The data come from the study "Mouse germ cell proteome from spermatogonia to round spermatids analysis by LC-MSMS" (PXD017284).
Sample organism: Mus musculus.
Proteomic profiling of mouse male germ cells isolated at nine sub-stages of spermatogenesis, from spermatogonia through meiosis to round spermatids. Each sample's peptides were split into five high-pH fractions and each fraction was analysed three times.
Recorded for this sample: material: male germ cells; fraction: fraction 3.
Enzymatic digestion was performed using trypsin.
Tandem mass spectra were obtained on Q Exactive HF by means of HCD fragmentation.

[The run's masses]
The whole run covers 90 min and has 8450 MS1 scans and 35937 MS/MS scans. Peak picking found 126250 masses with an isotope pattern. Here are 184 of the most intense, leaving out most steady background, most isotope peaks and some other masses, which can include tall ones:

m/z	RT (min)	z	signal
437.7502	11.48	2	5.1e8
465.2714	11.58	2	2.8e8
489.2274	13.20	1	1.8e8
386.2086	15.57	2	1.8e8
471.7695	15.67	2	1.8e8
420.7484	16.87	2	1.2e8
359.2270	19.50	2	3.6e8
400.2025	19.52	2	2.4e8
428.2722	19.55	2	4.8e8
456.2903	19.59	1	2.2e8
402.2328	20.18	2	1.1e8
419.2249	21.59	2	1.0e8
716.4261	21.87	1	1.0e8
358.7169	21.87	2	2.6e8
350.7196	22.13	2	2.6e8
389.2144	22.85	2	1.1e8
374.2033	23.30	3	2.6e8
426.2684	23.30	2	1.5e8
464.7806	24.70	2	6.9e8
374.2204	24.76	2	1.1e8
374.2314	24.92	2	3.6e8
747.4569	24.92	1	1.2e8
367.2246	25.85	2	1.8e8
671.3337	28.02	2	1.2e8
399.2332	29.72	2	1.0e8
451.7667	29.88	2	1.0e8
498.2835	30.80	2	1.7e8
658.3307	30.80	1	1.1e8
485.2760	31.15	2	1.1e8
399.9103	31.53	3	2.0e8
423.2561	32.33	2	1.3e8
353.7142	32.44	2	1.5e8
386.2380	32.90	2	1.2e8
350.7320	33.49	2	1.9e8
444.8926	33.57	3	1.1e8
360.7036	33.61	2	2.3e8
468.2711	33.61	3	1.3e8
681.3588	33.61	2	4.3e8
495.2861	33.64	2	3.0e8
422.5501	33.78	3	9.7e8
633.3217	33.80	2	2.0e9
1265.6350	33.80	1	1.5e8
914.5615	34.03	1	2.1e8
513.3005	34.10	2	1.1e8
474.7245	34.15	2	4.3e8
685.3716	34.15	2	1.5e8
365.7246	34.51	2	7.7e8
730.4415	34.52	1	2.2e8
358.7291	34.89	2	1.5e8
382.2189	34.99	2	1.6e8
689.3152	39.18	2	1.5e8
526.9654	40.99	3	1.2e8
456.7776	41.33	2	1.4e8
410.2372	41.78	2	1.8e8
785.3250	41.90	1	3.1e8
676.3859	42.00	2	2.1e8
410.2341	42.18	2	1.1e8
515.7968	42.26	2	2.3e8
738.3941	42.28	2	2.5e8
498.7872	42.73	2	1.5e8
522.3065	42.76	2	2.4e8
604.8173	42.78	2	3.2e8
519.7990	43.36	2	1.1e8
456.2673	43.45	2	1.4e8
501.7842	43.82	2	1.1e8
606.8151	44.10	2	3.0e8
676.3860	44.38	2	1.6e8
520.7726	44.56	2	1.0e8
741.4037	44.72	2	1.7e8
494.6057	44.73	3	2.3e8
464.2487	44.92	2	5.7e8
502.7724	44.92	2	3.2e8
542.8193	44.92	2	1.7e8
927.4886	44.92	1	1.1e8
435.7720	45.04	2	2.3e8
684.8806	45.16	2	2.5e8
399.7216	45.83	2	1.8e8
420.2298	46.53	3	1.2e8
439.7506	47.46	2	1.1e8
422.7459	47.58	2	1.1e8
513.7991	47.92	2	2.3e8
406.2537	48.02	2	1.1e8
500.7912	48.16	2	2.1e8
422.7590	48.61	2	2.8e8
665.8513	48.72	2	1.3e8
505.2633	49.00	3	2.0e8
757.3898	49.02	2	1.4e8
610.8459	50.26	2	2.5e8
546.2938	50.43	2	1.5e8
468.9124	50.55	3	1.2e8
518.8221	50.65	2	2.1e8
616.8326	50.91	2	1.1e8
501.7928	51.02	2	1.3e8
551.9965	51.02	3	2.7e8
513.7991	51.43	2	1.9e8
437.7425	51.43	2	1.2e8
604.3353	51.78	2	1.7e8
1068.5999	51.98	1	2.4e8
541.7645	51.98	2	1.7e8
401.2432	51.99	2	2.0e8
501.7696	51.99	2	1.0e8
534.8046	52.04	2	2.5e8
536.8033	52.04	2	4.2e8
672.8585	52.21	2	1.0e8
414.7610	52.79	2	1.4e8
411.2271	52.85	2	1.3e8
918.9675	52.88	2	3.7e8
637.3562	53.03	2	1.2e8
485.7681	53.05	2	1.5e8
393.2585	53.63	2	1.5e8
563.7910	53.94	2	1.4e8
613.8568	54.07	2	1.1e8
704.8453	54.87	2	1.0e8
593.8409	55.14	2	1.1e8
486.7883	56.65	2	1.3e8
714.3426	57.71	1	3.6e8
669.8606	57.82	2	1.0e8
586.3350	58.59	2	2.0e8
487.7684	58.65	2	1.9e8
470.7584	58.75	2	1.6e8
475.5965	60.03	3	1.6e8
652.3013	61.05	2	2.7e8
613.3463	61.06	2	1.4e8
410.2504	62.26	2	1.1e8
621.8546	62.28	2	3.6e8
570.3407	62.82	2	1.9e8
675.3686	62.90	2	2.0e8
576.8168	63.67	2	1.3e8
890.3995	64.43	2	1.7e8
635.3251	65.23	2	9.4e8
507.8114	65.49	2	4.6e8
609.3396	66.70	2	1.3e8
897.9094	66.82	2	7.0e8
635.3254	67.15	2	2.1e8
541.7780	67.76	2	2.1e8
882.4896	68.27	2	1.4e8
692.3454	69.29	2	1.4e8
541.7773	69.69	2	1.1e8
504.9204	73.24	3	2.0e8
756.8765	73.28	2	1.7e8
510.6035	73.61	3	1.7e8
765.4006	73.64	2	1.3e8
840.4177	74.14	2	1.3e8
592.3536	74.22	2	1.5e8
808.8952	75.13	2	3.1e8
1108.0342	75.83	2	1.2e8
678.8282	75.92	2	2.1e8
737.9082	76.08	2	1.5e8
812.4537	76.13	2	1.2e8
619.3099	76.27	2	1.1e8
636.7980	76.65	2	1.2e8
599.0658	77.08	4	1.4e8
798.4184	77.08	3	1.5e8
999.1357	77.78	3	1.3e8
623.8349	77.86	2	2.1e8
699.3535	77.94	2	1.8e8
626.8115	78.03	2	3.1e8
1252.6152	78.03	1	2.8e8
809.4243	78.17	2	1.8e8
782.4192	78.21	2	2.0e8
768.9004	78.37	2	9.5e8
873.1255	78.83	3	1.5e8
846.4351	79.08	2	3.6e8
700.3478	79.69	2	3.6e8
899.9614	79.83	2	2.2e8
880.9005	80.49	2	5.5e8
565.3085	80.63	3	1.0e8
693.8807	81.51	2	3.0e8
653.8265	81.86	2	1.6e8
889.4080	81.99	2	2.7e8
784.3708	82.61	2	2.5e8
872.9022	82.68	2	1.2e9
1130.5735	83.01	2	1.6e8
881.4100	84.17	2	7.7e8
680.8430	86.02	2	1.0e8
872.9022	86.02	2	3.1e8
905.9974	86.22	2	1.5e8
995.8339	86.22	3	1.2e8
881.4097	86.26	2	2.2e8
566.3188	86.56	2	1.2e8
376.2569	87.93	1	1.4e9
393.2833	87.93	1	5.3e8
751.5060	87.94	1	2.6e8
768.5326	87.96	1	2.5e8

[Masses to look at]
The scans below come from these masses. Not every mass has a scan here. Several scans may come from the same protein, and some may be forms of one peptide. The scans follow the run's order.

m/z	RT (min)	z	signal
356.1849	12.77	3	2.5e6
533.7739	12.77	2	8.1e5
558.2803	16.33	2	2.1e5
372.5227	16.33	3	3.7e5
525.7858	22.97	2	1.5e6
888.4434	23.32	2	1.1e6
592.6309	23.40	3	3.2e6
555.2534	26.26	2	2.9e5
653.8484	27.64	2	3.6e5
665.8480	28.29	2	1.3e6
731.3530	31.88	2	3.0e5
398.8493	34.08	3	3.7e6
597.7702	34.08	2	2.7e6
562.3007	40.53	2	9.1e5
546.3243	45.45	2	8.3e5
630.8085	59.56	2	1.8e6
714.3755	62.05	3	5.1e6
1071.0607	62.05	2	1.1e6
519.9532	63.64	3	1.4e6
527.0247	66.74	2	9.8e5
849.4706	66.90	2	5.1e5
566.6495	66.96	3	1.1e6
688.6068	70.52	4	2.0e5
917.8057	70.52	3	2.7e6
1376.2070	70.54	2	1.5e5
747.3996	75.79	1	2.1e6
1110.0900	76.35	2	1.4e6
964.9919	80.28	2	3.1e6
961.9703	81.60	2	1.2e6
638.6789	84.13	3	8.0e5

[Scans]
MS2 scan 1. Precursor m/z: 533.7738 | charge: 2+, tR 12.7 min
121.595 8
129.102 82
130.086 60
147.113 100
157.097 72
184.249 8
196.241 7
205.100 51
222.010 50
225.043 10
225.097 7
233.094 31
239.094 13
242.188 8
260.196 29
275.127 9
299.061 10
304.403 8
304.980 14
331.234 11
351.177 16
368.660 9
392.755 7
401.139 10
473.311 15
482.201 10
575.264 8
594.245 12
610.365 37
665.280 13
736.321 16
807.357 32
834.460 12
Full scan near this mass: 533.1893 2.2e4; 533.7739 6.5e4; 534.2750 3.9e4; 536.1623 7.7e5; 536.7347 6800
Identified fragments: 147.113 -> y1 +K, 260.196 -> y2 +L, 331.234 -> y3 +A, 473.311 -> y5 +AA, 610.365 -> y6 +H, 834.460 -> y8 +SH, 233.094 -> b2 +TM, 594.245 -> b5 +SHH, 665.280 -> b6 +A, 736.321 -> b7 +A, 368.660 -> b7(2+), 807.357 -> b8 +A, 129.102 -> y1-H2O, 130.086 -> y1-NH3, 242.188 -> y2-H2O, 205.100 -> a2, 225.097 -> internal SH, 275.127 -> internal HH, 351.177 -> internal HAAA
ID: TMSHHAAALK
ID confidence: 0.99
Source protein: Dual E2 ubiquitin-conjugating enzyme/E3 ubiquitin-protein ligase BIRC6 (Birc6, O88738)

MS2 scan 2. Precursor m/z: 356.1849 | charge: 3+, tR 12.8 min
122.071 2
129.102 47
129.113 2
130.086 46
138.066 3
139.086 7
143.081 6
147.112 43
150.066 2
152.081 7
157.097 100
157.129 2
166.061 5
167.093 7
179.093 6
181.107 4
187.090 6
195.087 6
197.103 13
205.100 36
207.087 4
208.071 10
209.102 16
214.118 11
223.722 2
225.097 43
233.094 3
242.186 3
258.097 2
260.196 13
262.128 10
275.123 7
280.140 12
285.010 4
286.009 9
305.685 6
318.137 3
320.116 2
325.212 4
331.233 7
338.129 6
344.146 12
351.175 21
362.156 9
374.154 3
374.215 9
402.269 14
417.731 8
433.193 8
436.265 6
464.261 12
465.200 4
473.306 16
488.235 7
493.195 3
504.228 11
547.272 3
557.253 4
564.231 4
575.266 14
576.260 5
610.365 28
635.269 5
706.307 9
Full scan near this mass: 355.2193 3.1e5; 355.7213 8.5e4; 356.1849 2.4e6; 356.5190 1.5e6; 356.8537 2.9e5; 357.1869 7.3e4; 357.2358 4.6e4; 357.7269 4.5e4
Same neutral mass as scan 1, at another charge and at about the same time. Shared peaks include scan 1's b2, y1, y2, y3, y5 and y6.
Identified fragments: 147.112 -> y1 +K, 260.196 -> y2 +L, 331.233 -> y3 +A, 402.269 -> y4 +A, 473.306 -> y5 +A, 610.365 -> y6 +H, 305.685 -> y6(2+), 374.215 -> y7(2+) +H, 417.731 -> y8(2+) +S, 233.094 -> b2 +TM, 129.102 -> y1-H2O, 130.086 -> y1-NH3, 242.186 -> y2-H2O, 205.100 -> a2, 214.118 -> internal AAA, 280.140 -> internal HAA, 344.146 -> internal SHH-H2O, 351.175 -> internal HAAA, 362.156 -> internal SHH, 433.193 -> internal SHHA, 493.195 -> internal MSHH
ID: TMSHHAAALK
ID confidence: 0.99
Source protein: Dual E2 ubiquitin-conjugating enzyme/E3 ubiquitin-protein ligase BIRC6 (Birc6, O88738)

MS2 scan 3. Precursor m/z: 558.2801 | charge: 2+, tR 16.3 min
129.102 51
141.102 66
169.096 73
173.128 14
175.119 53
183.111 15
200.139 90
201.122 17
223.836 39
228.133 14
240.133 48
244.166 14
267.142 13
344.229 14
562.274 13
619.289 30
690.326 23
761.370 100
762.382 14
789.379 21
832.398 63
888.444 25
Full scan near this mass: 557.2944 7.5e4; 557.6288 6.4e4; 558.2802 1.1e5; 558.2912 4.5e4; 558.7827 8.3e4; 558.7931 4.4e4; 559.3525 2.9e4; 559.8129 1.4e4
Identified fragments: 175.119 -> y1 +R, 562.274 -> y4 +YHS, 619.289 -> y5 +G, 690.326 -> y6 +A, 761.370 -> y7 +A, 832.398 -> y8 +A, 169.096 -> b2-H2O, 240.133 -> internal PAA
ID: VSPAAAGYHSR
ID confidence: 0.99
Source protein: TRAF-type zinc finger domain-containing protein 1 (Trafd1, Q3UDK1)

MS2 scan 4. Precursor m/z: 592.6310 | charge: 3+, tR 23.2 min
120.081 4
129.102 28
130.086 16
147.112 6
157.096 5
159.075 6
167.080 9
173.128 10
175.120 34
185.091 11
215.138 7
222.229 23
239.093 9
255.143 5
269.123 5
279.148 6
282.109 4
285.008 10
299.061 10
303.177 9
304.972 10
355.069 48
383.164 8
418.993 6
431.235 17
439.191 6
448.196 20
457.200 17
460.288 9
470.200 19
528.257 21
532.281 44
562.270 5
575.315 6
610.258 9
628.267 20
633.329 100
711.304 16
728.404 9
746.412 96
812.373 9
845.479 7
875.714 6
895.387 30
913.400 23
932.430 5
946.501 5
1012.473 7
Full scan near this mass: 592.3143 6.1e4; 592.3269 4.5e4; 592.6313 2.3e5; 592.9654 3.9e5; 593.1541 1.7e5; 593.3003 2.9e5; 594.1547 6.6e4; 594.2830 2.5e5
Identified fragments: 175.120 -> y1 +R, 303.177 -> y2 +Q, 431.235 -> y3 +Q, 532.281 -> y4 +T, 633.329 -> y5 +T, 746.412 -> y6 +L, 845.479 -> y7 +V, 159.075 -> b2 +SA, 383.164 -> b4 +SH, 470.200 -> b5 +S, 628.267 -> b7 +SA, 728.404 -> y6-H2O, 610.258 -> b7-H2O, 711.304 -> b8-H2O, 913.400 -> b10-H2O, 457.200 -> b10-H2O(2+), 1012.473 -> b11-H2O, 215.138 -> internal LT
ID: SASHSSATTTVLTTQQR
ID confidence: 0.99
Source protein: Dual E2 ubiquitin-conjugating enzyme/E3 ubiquitin-protein ligase BIRC6 (Birc6, O88738)

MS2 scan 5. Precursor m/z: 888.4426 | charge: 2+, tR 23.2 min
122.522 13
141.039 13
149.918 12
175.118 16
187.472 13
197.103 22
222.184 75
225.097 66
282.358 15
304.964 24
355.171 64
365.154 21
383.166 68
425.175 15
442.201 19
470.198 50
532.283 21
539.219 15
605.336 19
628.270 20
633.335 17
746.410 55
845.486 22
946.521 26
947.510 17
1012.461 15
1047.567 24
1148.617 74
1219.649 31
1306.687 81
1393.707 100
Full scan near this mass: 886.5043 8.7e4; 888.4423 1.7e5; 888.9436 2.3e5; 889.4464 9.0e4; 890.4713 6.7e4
The same neutral mass as scan 4, in a different charge state and at about the same time. Recurring here: scan 4's b4, b5, b7, y1, y4, y5, y6 and y7.
Identified fragments: 175.118 -> y1 +R, 532.283 -> y4 +TQQ, 633.335 -> y5 +T, 746.410 -> y6 +L, 845.486 -> y7 +V, 946.521 -> y8 +T, 1047.567 -> y9 +T, 1148.617 -> y10 +T, 1219.649 -> y11 +A, 1306.687 -> y12 +S, 1393.707 -> y13 +S, 383.166 -> b4, 470.198 -> b5 +S, 628.270 -> b7 +SA, 365.154 -> b4-H2O, 539.219 -> b6-H2O, 1012.461 -> b11-H2O, 355.171 -> a4, 442.201 -> a5, 197.103 -> internal SH-CO, 225.097 -> internal SH
ID: SASHSSATTTVLTTQQR
ID confidence: 0.99
Source protein: Dual E2 ubiquitin-conjugating enzyme/E3 ubiquitin-protein ligase BIRC6 (Birc6, O88738)

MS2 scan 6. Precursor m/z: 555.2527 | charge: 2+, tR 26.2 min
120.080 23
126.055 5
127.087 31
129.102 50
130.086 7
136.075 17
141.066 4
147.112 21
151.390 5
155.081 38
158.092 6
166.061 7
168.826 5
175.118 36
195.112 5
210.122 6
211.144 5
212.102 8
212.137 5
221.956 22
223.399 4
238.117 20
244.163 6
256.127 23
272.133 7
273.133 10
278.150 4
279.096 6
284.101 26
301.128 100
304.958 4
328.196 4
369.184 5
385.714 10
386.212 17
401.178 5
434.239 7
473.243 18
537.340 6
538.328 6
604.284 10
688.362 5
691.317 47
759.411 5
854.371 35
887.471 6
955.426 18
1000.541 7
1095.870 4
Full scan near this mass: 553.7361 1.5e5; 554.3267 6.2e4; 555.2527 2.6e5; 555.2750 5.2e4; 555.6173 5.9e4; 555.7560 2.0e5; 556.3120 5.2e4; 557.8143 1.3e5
Identified fragments: 175.118 -> y1 +R, 386.212 -> y3 +PN, 473.243 -> y4 +S, 604.284 -> y5 +M, 691.317 -> y6 +S, 854.371 -> y7 +Y, 955.426 -> y8 +T, 155.081 -> b2 +GP, 256.127 -> b3 +T, 158.092 -> y1-NH3, 272.133 -> y2-NH3, 369.184 -> y3-NH3, 238.117 -> b3-H2O, 401.178 -> b4-H2O, 127.087 -> a2, 212.102 -> internal PN, 136.075 -> immonium Y
ID: GPTYSMSPNR
ID confidence: 0.99
Source protein: TRAF-type zinc finger domain-containing protein 1 (Trafd1, Q3UDK1)

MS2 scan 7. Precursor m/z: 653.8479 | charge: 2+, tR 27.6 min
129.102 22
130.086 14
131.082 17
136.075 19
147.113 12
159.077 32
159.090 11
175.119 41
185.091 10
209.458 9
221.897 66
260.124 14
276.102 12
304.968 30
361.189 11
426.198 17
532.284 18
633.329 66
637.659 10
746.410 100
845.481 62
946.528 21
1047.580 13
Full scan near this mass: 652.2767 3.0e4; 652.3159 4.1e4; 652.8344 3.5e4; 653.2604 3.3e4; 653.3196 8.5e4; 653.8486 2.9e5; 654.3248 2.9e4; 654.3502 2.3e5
Against scan 5, the neutral mass is about 469.19 Da lighter. Shared peaks include scan 5's y1, y4, y5, y6, y7, y8 and y9. Moved by the same mass: scan 5's b7 to 159.077 (b2 here).
Identified fragments: 175.119 -> y1 +R, 532.284 -> y4 +TQQ, 633.329 -> y5 +T, 746.410 -> y6 +L, 845.481 -> y7 +V, 946.528 -> y8 +T, 1047.580 -> y9 +T, 159.077 -> b2 +SA, 260.124 -> b3 +T, 131.082 -> a2
ID: SATTTVLTTQQR
ID confidence: 0.99
Source protein: Dual E2 ubiquitin-conjugating enzyme/E3 ubiquitin-protein ligase BIRC6 (Birc6, O88738)

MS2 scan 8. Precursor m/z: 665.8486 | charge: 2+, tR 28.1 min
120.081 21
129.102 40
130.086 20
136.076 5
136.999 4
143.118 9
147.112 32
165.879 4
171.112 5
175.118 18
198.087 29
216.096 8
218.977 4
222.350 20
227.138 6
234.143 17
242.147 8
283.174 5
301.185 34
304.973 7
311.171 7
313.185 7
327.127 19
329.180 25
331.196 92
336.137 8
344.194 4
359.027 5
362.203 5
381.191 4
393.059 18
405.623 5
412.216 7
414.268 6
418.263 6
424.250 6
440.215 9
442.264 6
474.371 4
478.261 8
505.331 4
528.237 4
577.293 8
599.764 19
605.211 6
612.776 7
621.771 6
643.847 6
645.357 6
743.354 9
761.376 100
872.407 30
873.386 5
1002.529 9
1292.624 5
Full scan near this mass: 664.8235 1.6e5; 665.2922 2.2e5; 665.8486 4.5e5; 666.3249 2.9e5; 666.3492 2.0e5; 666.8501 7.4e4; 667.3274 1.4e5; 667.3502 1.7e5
Identified fragments: 147.112 -> y1 +K, 234.143 -> y2 +S, 362.203 -> y3 +Q, 577.293 -> y6 +GGT, 761.376 -> y8 +PS, 381.191 -> y8(2+), 1002.529 -> y10 +LQ, 216.096 -> b3 +GTG, 329.180 -> b4 +L, 442.264 -> b5 +L, 129.102 -> y1-H2O, 130.086 -> y1-NH3, 344.194 -> y3-H2O, 872.407 -> y9-NH3, 198.087 -> b3-H2O, 311.171 -> b4-H2O, 424.250 -> b5-H2O, 301.185 -> a4, 414.268 -> a5, 143.118 -> internal GL-CO, 171.112 -> internal GL, 242.147 -> internal LQ, 528.237 -> internal PSGGTQ
ID: GTGLLQPSGGTQSK
ID confidence: 0.99
Source protein: Replication protein A 70 kDa DNA-binding subunit (Rpa1, Q8VEE4)

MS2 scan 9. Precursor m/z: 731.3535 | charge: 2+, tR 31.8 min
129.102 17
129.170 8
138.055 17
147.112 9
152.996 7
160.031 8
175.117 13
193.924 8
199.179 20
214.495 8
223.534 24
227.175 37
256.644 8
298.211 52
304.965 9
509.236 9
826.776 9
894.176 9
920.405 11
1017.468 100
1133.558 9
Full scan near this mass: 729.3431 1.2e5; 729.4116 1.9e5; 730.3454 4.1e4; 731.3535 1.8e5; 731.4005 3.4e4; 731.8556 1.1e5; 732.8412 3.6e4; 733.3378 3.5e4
Identified fragments: 147.112 -> y1 +K, 920.405 -> y8, 1017.468 -> y9 +P, 509.236 -> y9(2+), 227.175 -> b2 +LL, 298.211 -> b3 +A, 129.102 -> y1-H2O, 199.179 -> a2
ID: LLAM(ox)PPNETC(cam)TAK
ID confidence: 0.90
Source protein: HBS1-like protein (Hbs1l, Q69ZS7)

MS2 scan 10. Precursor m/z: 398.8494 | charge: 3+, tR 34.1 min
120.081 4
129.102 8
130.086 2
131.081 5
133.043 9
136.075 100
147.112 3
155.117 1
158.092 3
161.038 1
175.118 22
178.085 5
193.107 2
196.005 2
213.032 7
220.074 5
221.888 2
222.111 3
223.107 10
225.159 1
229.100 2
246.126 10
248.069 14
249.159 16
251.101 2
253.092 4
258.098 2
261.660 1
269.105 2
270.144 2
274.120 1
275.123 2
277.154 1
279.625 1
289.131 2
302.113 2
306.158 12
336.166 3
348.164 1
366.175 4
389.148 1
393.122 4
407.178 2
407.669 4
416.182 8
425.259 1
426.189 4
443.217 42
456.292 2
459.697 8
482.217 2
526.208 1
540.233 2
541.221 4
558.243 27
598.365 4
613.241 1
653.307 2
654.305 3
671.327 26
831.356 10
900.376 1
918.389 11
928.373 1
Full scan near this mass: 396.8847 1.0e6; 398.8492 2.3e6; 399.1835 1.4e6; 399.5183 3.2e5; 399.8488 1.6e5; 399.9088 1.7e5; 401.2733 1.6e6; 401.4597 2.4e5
Identified fragments: 175.118 -> y1 +R, 306.158 -> y2 +M, 443.217 -> y3 +H, 222.111 -> y3(2+), 558.243 -> y4 +D, 279.625 -> y4(2+), 671.327 -> y5 +L, 336.166 -> y5(2+), 831.356 -> y6 +C(cam), 416.182 -> y6(2+), 918.389 -> y7 +S, 459.697 -> y7(2+), 277.154 -> b2 +LY, 158.092 -> y1-NH3, 289.131 -> y2-NH3, 426.189 -> y3-NH3, 540.233 -> y4-H2O, 654.305 -> y5-NH3, 407.178 -> y6-H2O(2+), 407.669 -> y6-NH3(2+), 900.376 -> y7-H2O, 249.159 -> a2, 220.074 -> internal SC(cam)-CO, 223.107 -> internal YS-CO, 246.126 -> internal C(cam)L-CO, 248.069 -> internal SC(cam), 251.101 -> internal YS, 253.092 -> internal DH, 269.105 -> internal HM, 274.120 -> internal C(cam)L, 366.175 -> internal LDH, 389.148 -> internal C(cam)LD, 526.208 -> internal C(cam)LDH, 133.043 -> immonium C(cam), 136.075 -> immonium Y
ID: LYSC(cam)LDHMR
ID confidence: 0.99
Source protein: HBS1-like protein (Hbs1l, Q69ZS7)

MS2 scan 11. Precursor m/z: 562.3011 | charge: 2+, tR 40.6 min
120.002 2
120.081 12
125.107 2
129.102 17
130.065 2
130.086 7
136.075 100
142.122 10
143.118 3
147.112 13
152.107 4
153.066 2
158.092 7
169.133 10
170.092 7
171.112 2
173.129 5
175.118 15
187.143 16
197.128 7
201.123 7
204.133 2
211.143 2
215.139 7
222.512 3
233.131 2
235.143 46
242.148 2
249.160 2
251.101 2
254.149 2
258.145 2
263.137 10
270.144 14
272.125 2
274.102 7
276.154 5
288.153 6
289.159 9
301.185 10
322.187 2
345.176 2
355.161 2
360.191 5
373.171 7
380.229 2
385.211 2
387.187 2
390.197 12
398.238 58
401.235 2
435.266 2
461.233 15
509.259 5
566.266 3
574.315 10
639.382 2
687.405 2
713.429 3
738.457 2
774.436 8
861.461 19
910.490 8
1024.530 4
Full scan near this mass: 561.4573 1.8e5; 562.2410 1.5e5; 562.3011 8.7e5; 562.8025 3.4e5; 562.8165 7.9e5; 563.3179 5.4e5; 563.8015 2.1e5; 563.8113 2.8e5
Identified fragments: 147.112 -> y1 +K, 276.154 -> y2 +E, 390.197 -> y3 +N, 461.233 -> y4 +A, 574.315 -> y5 +L, 687.405 -> y6 +L, 774.436 -> y7 +S, 861.461 -> y8 +S, 1024.530 -> y9 +Y, 263.137 -> b2 +VY, 129.102 -> y1-H2O, 130.086 -> y1-NH3, 258.145 -> y2-H2O, 373.171 -> y3-NH3, 235.143 -> a2, 173.129 -> internal SL-CO, 201.123 -> internal SL, 251.101 -> internal YS, 270.144 -> internal SSL-H2O, 288.153 -> internal SSL, 401.235 -> internal SSLL, 136.075 -> immonium Y
ID: VYSSLLANEK
ID confidence: 0.99
Source protein: Ubiquitin-protein ligase E3A (Ube3a, O08759)
Probable co-eluting peptide: LTGDVLQPPGK, charge 2, m/z 562.82; its peaks: 204.133 -> y2, 215.139 -> b2, 301.185 -> y3, 387.187 -> b4, 398.238 -> y4, 639.382 -> y6, 910.490 -> y9

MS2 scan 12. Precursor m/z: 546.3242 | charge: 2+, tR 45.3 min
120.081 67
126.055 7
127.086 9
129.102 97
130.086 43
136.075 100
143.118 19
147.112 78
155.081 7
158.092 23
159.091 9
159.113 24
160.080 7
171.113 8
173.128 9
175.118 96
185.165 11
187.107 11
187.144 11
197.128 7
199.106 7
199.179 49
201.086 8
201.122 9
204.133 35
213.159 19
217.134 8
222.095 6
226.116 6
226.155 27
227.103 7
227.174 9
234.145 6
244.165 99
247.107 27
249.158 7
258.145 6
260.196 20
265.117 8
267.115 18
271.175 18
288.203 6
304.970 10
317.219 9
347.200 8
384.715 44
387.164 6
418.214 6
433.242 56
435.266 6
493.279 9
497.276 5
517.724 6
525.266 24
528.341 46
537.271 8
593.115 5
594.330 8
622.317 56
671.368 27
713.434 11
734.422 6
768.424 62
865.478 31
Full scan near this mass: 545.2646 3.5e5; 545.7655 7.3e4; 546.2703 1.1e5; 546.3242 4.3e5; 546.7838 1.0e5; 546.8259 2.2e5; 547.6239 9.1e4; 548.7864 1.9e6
Identified fragments: 147.112 -> y1 +K, 244.165 -> y2 +P, 671.368 -> y7, 768.424 -> y8 +P, 384.715 -> y8(2+), 865.478 -> y9 +P, 433.242 -> y9(2+), 227.174 -> b2 +LL, 129.102 -> y1-H2O, 130.086 -> y1-NH3, 226.155 -> y2-H2O, 199.179 -> a2, 226.116 -> internal PGA, 493.279 -> internal PPGAGL, 525.266 -> internal PGAGLE
ID: LLPPGAGLEPK
ID confidence: 0.98
Source protein: Anion exchange protein 2 (Slc4a2, P13808)

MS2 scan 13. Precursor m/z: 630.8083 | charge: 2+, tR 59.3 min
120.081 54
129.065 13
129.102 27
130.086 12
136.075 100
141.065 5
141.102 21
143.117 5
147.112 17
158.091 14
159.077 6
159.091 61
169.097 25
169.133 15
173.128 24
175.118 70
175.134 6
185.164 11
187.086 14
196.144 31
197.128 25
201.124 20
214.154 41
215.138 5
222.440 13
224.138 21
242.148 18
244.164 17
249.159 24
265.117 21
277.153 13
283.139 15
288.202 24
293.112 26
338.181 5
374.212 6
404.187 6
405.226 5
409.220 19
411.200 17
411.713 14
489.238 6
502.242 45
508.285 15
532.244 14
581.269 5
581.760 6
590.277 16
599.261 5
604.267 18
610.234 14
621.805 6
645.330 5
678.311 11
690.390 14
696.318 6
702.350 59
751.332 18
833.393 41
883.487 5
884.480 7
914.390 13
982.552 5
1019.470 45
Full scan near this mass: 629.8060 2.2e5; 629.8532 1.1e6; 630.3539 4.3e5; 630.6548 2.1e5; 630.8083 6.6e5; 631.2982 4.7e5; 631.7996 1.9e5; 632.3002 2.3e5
Identified fragments: 175.118 -> y1 +R, 404.187 -> y3 +ND, 532.244 -> y4 +Q, 645.330 -> y5 +L, 702.350 -> y6 +G, 833.393 -> y7 +M, 1019.470 -> y8 +W, 242.148 -> b2 +QL, 158.091 -> y1-NH3, 224.138 -> b2-H2O, 411.200 -> b3-NH3, 599.261 -> b5-NH3, 214.154 -> a2, 621.805 -> parent-H2O(2+), 159.091 -> immonium W
ID: QLWMGLQNDR
ID confidence: 0.99
Source protein: Autophagy protein 5 (Atg5, Q99J83)

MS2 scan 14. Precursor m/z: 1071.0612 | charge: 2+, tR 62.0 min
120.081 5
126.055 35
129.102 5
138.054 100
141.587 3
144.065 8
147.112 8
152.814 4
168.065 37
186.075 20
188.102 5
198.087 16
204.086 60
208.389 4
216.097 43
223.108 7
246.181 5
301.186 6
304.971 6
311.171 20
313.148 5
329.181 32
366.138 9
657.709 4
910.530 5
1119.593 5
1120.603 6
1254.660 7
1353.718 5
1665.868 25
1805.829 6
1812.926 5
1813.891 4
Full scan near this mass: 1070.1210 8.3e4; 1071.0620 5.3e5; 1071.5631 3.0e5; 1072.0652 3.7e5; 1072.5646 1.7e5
Identified fragments: 147.112 -> y1 +K, 246.181 -> y2 +V, 910.530 -> y8, 1254.660 -> y11 +TNE, 1353.718 -> y12 +V, 1665.868 -> y15 +PSQ, 1812.926 -> y16 +F, 216.097 -> b2 +NT, 329.181 -> b3 +I, 129.102 -> y1-H2O, 198.087 -> b2-H2O, 311.171 -> b3-H2O, 188.102 -> a2, 301.186 -> a3, 313.148 -> internal PSQ, 120.081 -> immonium F
ID: NTIFPSQVTNEHESLVVVK
ID confidence: 0.90
Source protein: HORMA domain-containing protein 2 (Hormad2, Q5SQP1)

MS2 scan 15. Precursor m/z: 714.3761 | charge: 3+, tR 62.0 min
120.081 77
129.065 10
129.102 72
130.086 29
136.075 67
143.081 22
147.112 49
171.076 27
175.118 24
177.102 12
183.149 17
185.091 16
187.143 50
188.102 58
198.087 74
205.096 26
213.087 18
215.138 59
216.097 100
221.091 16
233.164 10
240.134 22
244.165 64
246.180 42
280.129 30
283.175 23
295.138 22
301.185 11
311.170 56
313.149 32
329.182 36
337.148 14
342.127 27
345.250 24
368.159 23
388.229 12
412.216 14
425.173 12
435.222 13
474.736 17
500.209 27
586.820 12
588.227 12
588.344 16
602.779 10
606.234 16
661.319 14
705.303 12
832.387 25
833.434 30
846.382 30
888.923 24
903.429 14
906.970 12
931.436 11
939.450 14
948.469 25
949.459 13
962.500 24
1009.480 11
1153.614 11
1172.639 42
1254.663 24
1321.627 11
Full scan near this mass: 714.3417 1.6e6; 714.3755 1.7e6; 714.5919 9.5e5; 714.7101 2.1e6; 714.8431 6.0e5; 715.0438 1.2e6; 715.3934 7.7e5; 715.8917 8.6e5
The same neutral mass as scan 14, in a different charge state and at about the same time. The peaks in common include that scan's b2, b3, y1, y2 and y11.
Identified fragments: 147.112 -> y1 +K, 246.180 -> y2 +V, 345.250 -> y3 +V, 1153.614 -> y10, 1254.663 -> y11 +T, 833.434 -> y15(2+), 906.970 -> y16(2+) +F, 216.097 -> b2 +NT, 329.182 -> b3 +I, 948.469 -> b17(2+), 129.102 -> y1-H2O, 130.086 -> y1-NH3, 198.087 -> b2-H2O, 311.170 -> b3-H2O, 188.102 -> a2, 301.185 -> a3, 295.138 -> internal PSQ-H2O, 313.149 -> internal PSQ, 412.216 -> internal PSQV, 120.081 -> immonium F
ID: NTIFPSQVTNEHESLVVVK
ID confidence: 0.90
Source protein: HORMA domain-containing protein 2 (Hormad2, Q5SQP1)

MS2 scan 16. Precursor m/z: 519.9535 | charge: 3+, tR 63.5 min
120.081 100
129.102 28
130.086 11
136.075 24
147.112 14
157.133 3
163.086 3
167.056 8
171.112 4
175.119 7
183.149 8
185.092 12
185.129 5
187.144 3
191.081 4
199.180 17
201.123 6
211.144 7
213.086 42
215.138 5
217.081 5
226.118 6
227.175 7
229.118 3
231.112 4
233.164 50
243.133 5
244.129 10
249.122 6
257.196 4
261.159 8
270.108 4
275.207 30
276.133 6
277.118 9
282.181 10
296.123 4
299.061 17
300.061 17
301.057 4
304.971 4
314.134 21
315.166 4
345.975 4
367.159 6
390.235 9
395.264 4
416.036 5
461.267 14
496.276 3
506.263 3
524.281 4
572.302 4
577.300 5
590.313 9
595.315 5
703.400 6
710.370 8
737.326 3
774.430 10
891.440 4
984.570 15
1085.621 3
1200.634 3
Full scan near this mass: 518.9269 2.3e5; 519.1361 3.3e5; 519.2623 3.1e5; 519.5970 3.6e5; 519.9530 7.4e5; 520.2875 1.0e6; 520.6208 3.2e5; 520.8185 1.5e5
Identified fragments: 147.112 -> y1 +K, 275.207 -> y2 +K, 390.235 -> y3 +N(deam), 461.267 -> y4 +A, 590.313 -> y5 +E, 703.400 -> y6 +L, 774.430 -> y7 +A, 984.570 -> y9 +PL, 1085.621 -> y10 +T, 1200.634 -> y11 +D, 261.159 -> b2 +LF, 129.102 -> y1-H2O, 130.086 -> y1-NH3, 257.196 -> y2-H2O, 572.302 -> y5-H2O, 233.164 -> a2, 157.133 -> internal LA-CO, 183.149 -> internal PL-CO, 185.092 -> internal PD-CO, 185.129 -> internal LA, 211.144 -> internal PL, 213.086 -> internal PD, 215.138 -> internal LE-CO, 217.081 -> internal DT, 243.133 -> internal LE, 244.129 -> internal N(deam)K, 282.181 -> internal PLA, 296.123 -> internal PDT-H2O, 314.134 -> internal PDT, 315.166 -> internal AN(deam)K, 395.264 -> internal PLAL, 120.081 -> immonium F
ID: LFPDTPLALEAN(deam)KK
ID confidence: 0.99
Source protein: Interleukin enhancer-binding factor 3 (Ilf3, Q9Z1X4)

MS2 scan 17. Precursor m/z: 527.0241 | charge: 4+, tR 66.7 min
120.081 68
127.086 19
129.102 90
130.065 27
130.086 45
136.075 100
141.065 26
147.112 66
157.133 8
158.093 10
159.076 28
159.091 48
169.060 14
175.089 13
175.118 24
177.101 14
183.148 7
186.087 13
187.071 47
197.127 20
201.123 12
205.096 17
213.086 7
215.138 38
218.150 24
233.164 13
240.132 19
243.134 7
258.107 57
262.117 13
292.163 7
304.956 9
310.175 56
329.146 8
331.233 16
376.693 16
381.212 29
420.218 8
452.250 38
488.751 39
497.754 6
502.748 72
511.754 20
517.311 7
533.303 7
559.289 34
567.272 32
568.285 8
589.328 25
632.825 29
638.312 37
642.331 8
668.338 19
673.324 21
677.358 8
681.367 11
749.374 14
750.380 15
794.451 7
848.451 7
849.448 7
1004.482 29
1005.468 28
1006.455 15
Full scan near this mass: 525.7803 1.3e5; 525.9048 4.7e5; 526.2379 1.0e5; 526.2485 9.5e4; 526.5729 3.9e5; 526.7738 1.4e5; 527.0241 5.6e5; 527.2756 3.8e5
Identified fragments: -
ID: unidentified

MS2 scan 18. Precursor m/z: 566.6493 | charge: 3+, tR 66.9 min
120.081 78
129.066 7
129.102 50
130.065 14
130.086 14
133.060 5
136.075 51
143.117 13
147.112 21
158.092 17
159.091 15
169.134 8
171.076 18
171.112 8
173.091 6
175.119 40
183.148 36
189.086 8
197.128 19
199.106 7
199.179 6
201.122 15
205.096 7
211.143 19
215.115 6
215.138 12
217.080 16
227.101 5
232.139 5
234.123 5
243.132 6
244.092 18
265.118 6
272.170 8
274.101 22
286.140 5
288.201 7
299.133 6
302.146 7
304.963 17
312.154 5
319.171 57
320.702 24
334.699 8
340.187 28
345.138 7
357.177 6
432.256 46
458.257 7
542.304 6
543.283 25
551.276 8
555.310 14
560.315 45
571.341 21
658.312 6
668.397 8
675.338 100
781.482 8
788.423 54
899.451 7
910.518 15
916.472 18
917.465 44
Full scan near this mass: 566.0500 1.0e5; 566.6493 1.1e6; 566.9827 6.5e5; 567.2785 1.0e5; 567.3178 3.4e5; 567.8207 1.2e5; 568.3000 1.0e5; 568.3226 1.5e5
Identified fragments: 175.119 -> y1 +R, 232.139 -> y2 +G, 319.171 -> y3 +S, 432.256 -> y4 +L, 560.315 -> y5 +Q, 675.338 -> y6 +D, 788.423 -> y7 +L, 917.465 -> y8 +E, 458.257 -> b4, 571.341 -> b5 +L, 668.397 -> b6 +P, 334.699 -> b6(2+), 781.482 -> b7 +I, 910.518 -> b8 +E, 158.092 -> y1-NH3, 215.115 -> y2-NH3, 302.146 -> y3-NH3, 542.304 -> y5-H2O, 543.283 -> y5-NH3, 658.312 -> y6-NH3, 899.451 -> y8-H2O, 183.148 -> internal LP-CO, 189.086 -> internal ES-CO, 201.122 -> internal SL, 211.143 -> internal LP, 215.138 -> internal IE-CO, 217.080 -> internal ES, 243.132 -> internal IE, 244.092 -> internal DQ, 340.187 -> internal PIE, 357.177 -> internal LDQ
ID: IKESLPIELDQLSGR
ID confidence: 0.98
Source protein: Oxidation resistance protein 1 (Oxr1, Q4KMM3)

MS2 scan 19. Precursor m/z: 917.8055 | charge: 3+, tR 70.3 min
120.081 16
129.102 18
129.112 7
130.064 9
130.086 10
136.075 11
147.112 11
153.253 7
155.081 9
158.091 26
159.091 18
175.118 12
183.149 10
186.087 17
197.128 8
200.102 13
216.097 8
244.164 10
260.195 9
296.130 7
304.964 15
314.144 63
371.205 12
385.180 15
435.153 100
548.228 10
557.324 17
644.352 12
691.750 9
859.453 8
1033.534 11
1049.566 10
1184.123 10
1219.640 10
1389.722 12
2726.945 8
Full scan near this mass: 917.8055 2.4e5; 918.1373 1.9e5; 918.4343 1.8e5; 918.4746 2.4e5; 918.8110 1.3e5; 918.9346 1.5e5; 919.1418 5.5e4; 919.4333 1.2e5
Identified fragments: 147.112 -> y1 +K, 260.195 -> y2 +I, 557.324 -> y5 +PEA, 644.352 -> y6 +S, 859.453 -> y8 +SQ, 1033.534 -> y10 +SS, 1389.722 -> y14, 1184.123 -> y23(2+), 1219.640 -> y24(2+) +A, 186.087 -> b2 +NA, 314.144 -> b3 +Q, 385.180 -> b4 +A, 129.102 -> y1-H2O, 130.086 -> y1-NH3, 296.130 -> b3-H2O, 158.091 -> a2, 200.102 -> internal AQ, 216.097 -> internal SQ
ID: NAQAPLSLTESHLATLASSSQSPEAIK
ID confidence: 0.90
Source protein: Dual E2 ubiquitin-conjugating enzyme/E3 ubiquitin-protein ligase BIRC6 (Birc6, O88738)

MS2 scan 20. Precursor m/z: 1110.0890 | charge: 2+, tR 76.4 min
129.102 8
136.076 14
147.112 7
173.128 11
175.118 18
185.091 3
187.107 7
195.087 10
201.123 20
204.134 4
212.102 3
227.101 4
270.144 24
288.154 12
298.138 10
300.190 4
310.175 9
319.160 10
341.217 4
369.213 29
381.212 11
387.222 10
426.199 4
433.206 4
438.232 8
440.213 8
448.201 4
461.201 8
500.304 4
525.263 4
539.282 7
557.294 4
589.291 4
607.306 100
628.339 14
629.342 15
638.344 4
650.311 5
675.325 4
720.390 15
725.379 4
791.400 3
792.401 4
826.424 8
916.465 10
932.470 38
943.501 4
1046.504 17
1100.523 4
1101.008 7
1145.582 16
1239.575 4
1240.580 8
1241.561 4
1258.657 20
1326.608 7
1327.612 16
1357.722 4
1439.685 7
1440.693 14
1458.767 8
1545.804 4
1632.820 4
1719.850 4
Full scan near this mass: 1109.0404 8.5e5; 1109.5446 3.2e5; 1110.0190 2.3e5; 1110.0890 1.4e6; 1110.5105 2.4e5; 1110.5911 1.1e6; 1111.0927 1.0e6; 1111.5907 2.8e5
Identified fragments: 147.112 -> y1 +K, 310.175 -> y2 +Y, 381.212 -> y3 +A, 607.306 -> y5 +PE, 720.390 -> y6 +I, 932.470 -> y8 +PD, 1046.504 -> y9 +N, 1145.582 -> y10 +V, 1258.657 -> y11 +I, 1357.722 -> y12 +V, 1458.767 -> y13 +T, 1545.804 -> y14 +S, 1632.820 -> y15 +S, 1719.850 -> y16 +S, 201.123 -> b2 +SL, 288.154 -> b3 +S, 387.222 -> b4 +V, 500.304 -> b5 +L, 129.102 -> y1-H2O, 589.291 -> y5-H2O, 270.144 -> b3-H2O, 369.213 -> b4-H2O, 943.501 -> b10-H2O, 173.128 -> a2, 187.107 -> internal SV, 212.102 -> internal NP, 227.101 -> internal PE, 298.138 -> internal PEA, 300.190 -> internal LSV, 426.199 -> internal VNPD, 440.213 -> internal NPDI, 461.201 -> internal PEAY, 136.076 -> immonium Y
ID: SLSVLSSSTVIVNPDIPEAYK
ID confidence: 0.99
Source protein: Replication protein A 70 kDa DNA-binding subunit (Rpa1, Q8VEE4)

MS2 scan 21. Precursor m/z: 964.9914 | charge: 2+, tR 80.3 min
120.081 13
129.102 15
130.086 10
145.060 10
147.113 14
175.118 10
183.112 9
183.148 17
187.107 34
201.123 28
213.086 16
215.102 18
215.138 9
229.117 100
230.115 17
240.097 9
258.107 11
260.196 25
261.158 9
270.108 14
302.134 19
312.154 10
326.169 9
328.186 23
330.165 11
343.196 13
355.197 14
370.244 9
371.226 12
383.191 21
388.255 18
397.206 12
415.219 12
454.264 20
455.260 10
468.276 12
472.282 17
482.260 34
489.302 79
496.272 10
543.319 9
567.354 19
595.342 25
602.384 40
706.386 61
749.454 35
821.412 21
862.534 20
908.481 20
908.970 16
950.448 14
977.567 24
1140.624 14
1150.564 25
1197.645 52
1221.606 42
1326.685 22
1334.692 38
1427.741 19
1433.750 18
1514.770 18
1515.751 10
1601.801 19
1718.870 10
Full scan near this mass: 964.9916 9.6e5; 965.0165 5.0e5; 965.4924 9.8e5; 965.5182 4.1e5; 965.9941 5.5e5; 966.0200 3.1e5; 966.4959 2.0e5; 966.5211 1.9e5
Identified fragments: 147.113 -> y1 +K, 260.196 -> y2 +L, 388.255 -> y3 +Q, 489.302 -> y4 +T, 602.384 -> y5 +I, 749.454 -> y6 +F, 862.534 -> y7 +L, 977.567 -> y8 +D, 1140.624 -> y9 +Y, 1197.645 -> y10 +G, 1326.685 -> y11 +E, 1427.741 -> y12 +T, 1514.770 -> y13 +S, 1601.801 -> y14 +S, 229.117 -> b2 +ID, 328.186 -> b3 +V, 415.219 -> b4 +S, 129.102 -> y1-H2O, 130.086 -> y1-NH3, 370.244 -> y3-H2O, 371.226 -> y3-NH3, 397.206 -> b4-H2O, 201.123 -> a2, 187.107 -> internal VS, 215.102 -> internal DV, 215.138 -> internal IT, 230.115 -> internal TQ, 261.158 -> internal LF, 302.134 -> internal DVS, 343.196 -> internal ITQ, 120.081 -> immonium F
ID: IDVSSTEGYDLFITQLK
ID confidence: 0.99
Source protein: Dual E2 ubiquitin-conjugating enzyme/E3 ubiquitin-protein ligase BIRC6 (Birc6, O88738)

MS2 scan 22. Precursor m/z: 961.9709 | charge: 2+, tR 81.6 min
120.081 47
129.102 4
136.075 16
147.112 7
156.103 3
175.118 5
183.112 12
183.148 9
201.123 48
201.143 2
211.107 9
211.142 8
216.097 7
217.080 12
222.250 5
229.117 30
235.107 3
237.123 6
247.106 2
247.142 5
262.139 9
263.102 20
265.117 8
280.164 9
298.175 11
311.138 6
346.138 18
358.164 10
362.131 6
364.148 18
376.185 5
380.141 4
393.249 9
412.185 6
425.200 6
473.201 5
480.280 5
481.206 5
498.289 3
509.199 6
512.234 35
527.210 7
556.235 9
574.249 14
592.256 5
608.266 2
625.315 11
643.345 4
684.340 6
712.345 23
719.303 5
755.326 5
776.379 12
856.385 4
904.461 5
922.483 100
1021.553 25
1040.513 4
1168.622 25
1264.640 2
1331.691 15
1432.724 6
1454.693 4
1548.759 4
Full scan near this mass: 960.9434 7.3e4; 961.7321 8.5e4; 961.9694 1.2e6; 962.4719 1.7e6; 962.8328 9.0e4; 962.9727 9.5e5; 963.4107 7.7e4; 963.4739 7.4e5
Identified fragments: 147.112 -> y1 +K, 262.139 -> y2 +D, 425.200 -> y3 +Y, 512.234 -> y4 +S, 625.315 -> y5 +I, 712.345 -> y6 +S, 922.483 -> y8 +PI, 1021.553 -> y9 +V, 1168.622 -> y10 +F, 1331.691 -> y11 +Y, 1432.724 -> y12 +T, 229.117 -> b2 +EV, 376.185 -> b3 +F, 592.256 -> b5 +DT, 755.326 -> b6 +Y, 129.102 -> y1-H2O, 904.461 -> y8-H2O, 211.107 -> b2-H2O, 473.201 -> b4-H2O, 574.249 -> b5-H2O, 201.123 -> a2, 183.148 -> internal PI-CO, 211.142 -> internal PI, 217.080 -> internal DT, 235.107 -> internal FD-CO, 237.123 -> internal TY-CO, 247.106 -> internal TY-H2O, 247.142 -> internal VF, 263.102 -> internal FD, 265.117 -> internal TY, 280.164 -> internal PIS-H2O, 298.175 -> internal PIS, 311.138 -> internal YF, 346.138 -> internal FDT-H2O, 362.131 -> internal DTY-H2O, 364.148 -> internal FDT, 380.141 -> internal DTY, 412.185 -> internal TYF, 498.289 -> internal PISIS, 527.210 -> internal FDTY, 120.081 -> immonium F, 136.075 -> immonium Y
ID: EVFDTYFVPISISYDK
ID confidence: 0.99
Source protein: Dihydroxyacetone phosphate acyltransferase (Gnpat, P98192)

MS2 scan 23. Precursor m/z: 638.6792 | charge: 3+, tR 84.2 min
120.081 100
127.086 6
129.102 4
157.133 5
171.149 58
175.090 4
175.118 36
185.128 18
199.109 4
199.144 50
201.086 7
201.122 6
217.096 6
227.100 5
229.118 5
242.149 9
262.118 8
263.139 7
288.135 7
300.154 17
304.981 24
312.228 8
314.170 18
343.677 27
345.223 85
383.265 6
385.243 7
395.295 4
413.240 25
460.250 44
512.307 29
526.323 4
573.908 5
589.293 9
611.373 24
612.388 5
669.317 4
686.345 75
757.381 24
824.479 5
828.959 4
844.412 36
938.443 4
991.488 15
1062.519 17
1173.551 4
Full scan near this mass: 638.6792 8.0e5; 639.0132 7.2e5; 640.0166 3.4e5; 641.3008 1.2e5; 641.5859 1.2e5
Identified fragments: -
ID: unidentified

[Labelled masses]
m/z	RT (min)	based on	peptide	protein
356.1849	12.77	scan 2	TMSHHAAALK	Birc6
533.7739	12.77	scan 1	TMSHHAAALK	Birc6
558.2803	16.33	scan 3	VSPAAAGYHSR	Trafd1
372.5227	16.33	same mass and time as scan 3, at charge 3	VSPAAAGYHSR	Trafd1
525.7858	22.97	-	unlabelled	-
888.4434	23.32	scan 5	SASHSSATTTVLTTQQR	Birc6
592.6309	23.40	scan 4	SASHSSATTTVLTTQQR	Birc6
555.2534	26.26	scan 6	GPTYSMSPNR	Trafd1
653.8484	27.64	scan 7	SATTTVLTTQQR	Birc6
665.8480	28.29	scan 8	GTGLLQPSGGTQSK	Rpa1
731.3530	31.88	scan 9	LLAM(ox)PPNETC(cam)TAK	Hbs1l
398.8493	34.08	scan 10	LYSC(cam)LDHMR	Hbs1l
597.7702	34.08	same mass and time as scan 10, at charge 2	LYSC(cam)LDHMR	Hbs1l
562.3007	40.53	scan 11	VYSSLLANEK	Ube3a
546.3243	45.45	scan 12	LLPPGAGLEPK	Slc4a2
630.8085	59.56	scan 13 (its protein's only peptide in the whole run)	QLWMGLQNDR	Atg5 (rests on one peptide)
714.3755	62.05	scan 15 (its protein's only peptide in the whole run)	NTIFPSQVTNEHESLVVVK	Hormad2 (rests on one peptide)
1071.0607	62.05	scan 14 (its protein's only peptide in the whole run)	NTIFPSQVTNEHESLVVVK	Hormad2 (rests on one peptide)
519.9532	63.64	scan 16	LFPDTPLALEAN(deam)KK	Ilf3
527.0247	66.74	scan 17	unlabelled	-
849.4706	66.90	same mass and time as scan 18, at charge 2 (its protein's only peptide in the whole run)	IKESLPIELDQLSGR	Oxr1 (rests on one peptide)
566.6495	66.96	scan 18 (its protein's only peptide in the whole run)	IKESLPIELDQLSGR	Oxr1 (rests on one peptide)
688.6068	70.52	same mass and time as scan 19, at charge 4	NAQAPLSLTESHLATLASSSQSPEAIK	Birc6
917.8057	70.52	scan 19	NAQAPLSLTESHLATLASSSQSPEAIK	Birc6
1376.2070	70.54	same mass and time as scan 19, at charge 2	NAQAPLSLTESHLATLASSSQSPEAIK	Birc6
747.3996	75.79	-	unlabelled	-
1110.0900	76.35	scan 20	SLSVLSSSTVIVNPDIPEAYK	Rpa1
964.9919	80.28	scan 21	IDVSSTEGYDLFITQLK	Birc6
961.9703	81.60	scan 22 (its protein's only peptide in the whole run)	EVFDTYFVPISISYDK	Gnpat (rests on one peptide)
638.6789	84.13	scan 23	unlabelled	-

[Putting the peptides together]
- Scans 1, 2, 4, 5, 7, 19 and 21: 5 peptides of Dual E2 ubiquitin-conjugating enzyme/E3 ubiquitin-protein ligase BIRC6 (Birc6, O88738). These scans cover residues 184-200, 3621-3647, 3763-3779 and 4814-4823 of its 4882 residues.
- Scans 3 and 6: 2 peptides of TRAF-type zinc finger domain-containing protein 1 (Trafd1, Q3UDK1). These scans cover residues 444-453 and 550-560 of its 580 residues.
- Scans 8 and 20: 2 peptides of Replication protein A 70 kDa DNA-binding subunit (Rpa1, Q8VEE4). These scans cover residues 179-192 and 399-419 of its 623 residues.
- Scans 9 and 10: 2 peptides of HBS1-like protein (Hbs1l, Q69ZS7). These scans cover residues 77-85 and 518-530 of its 682 residues.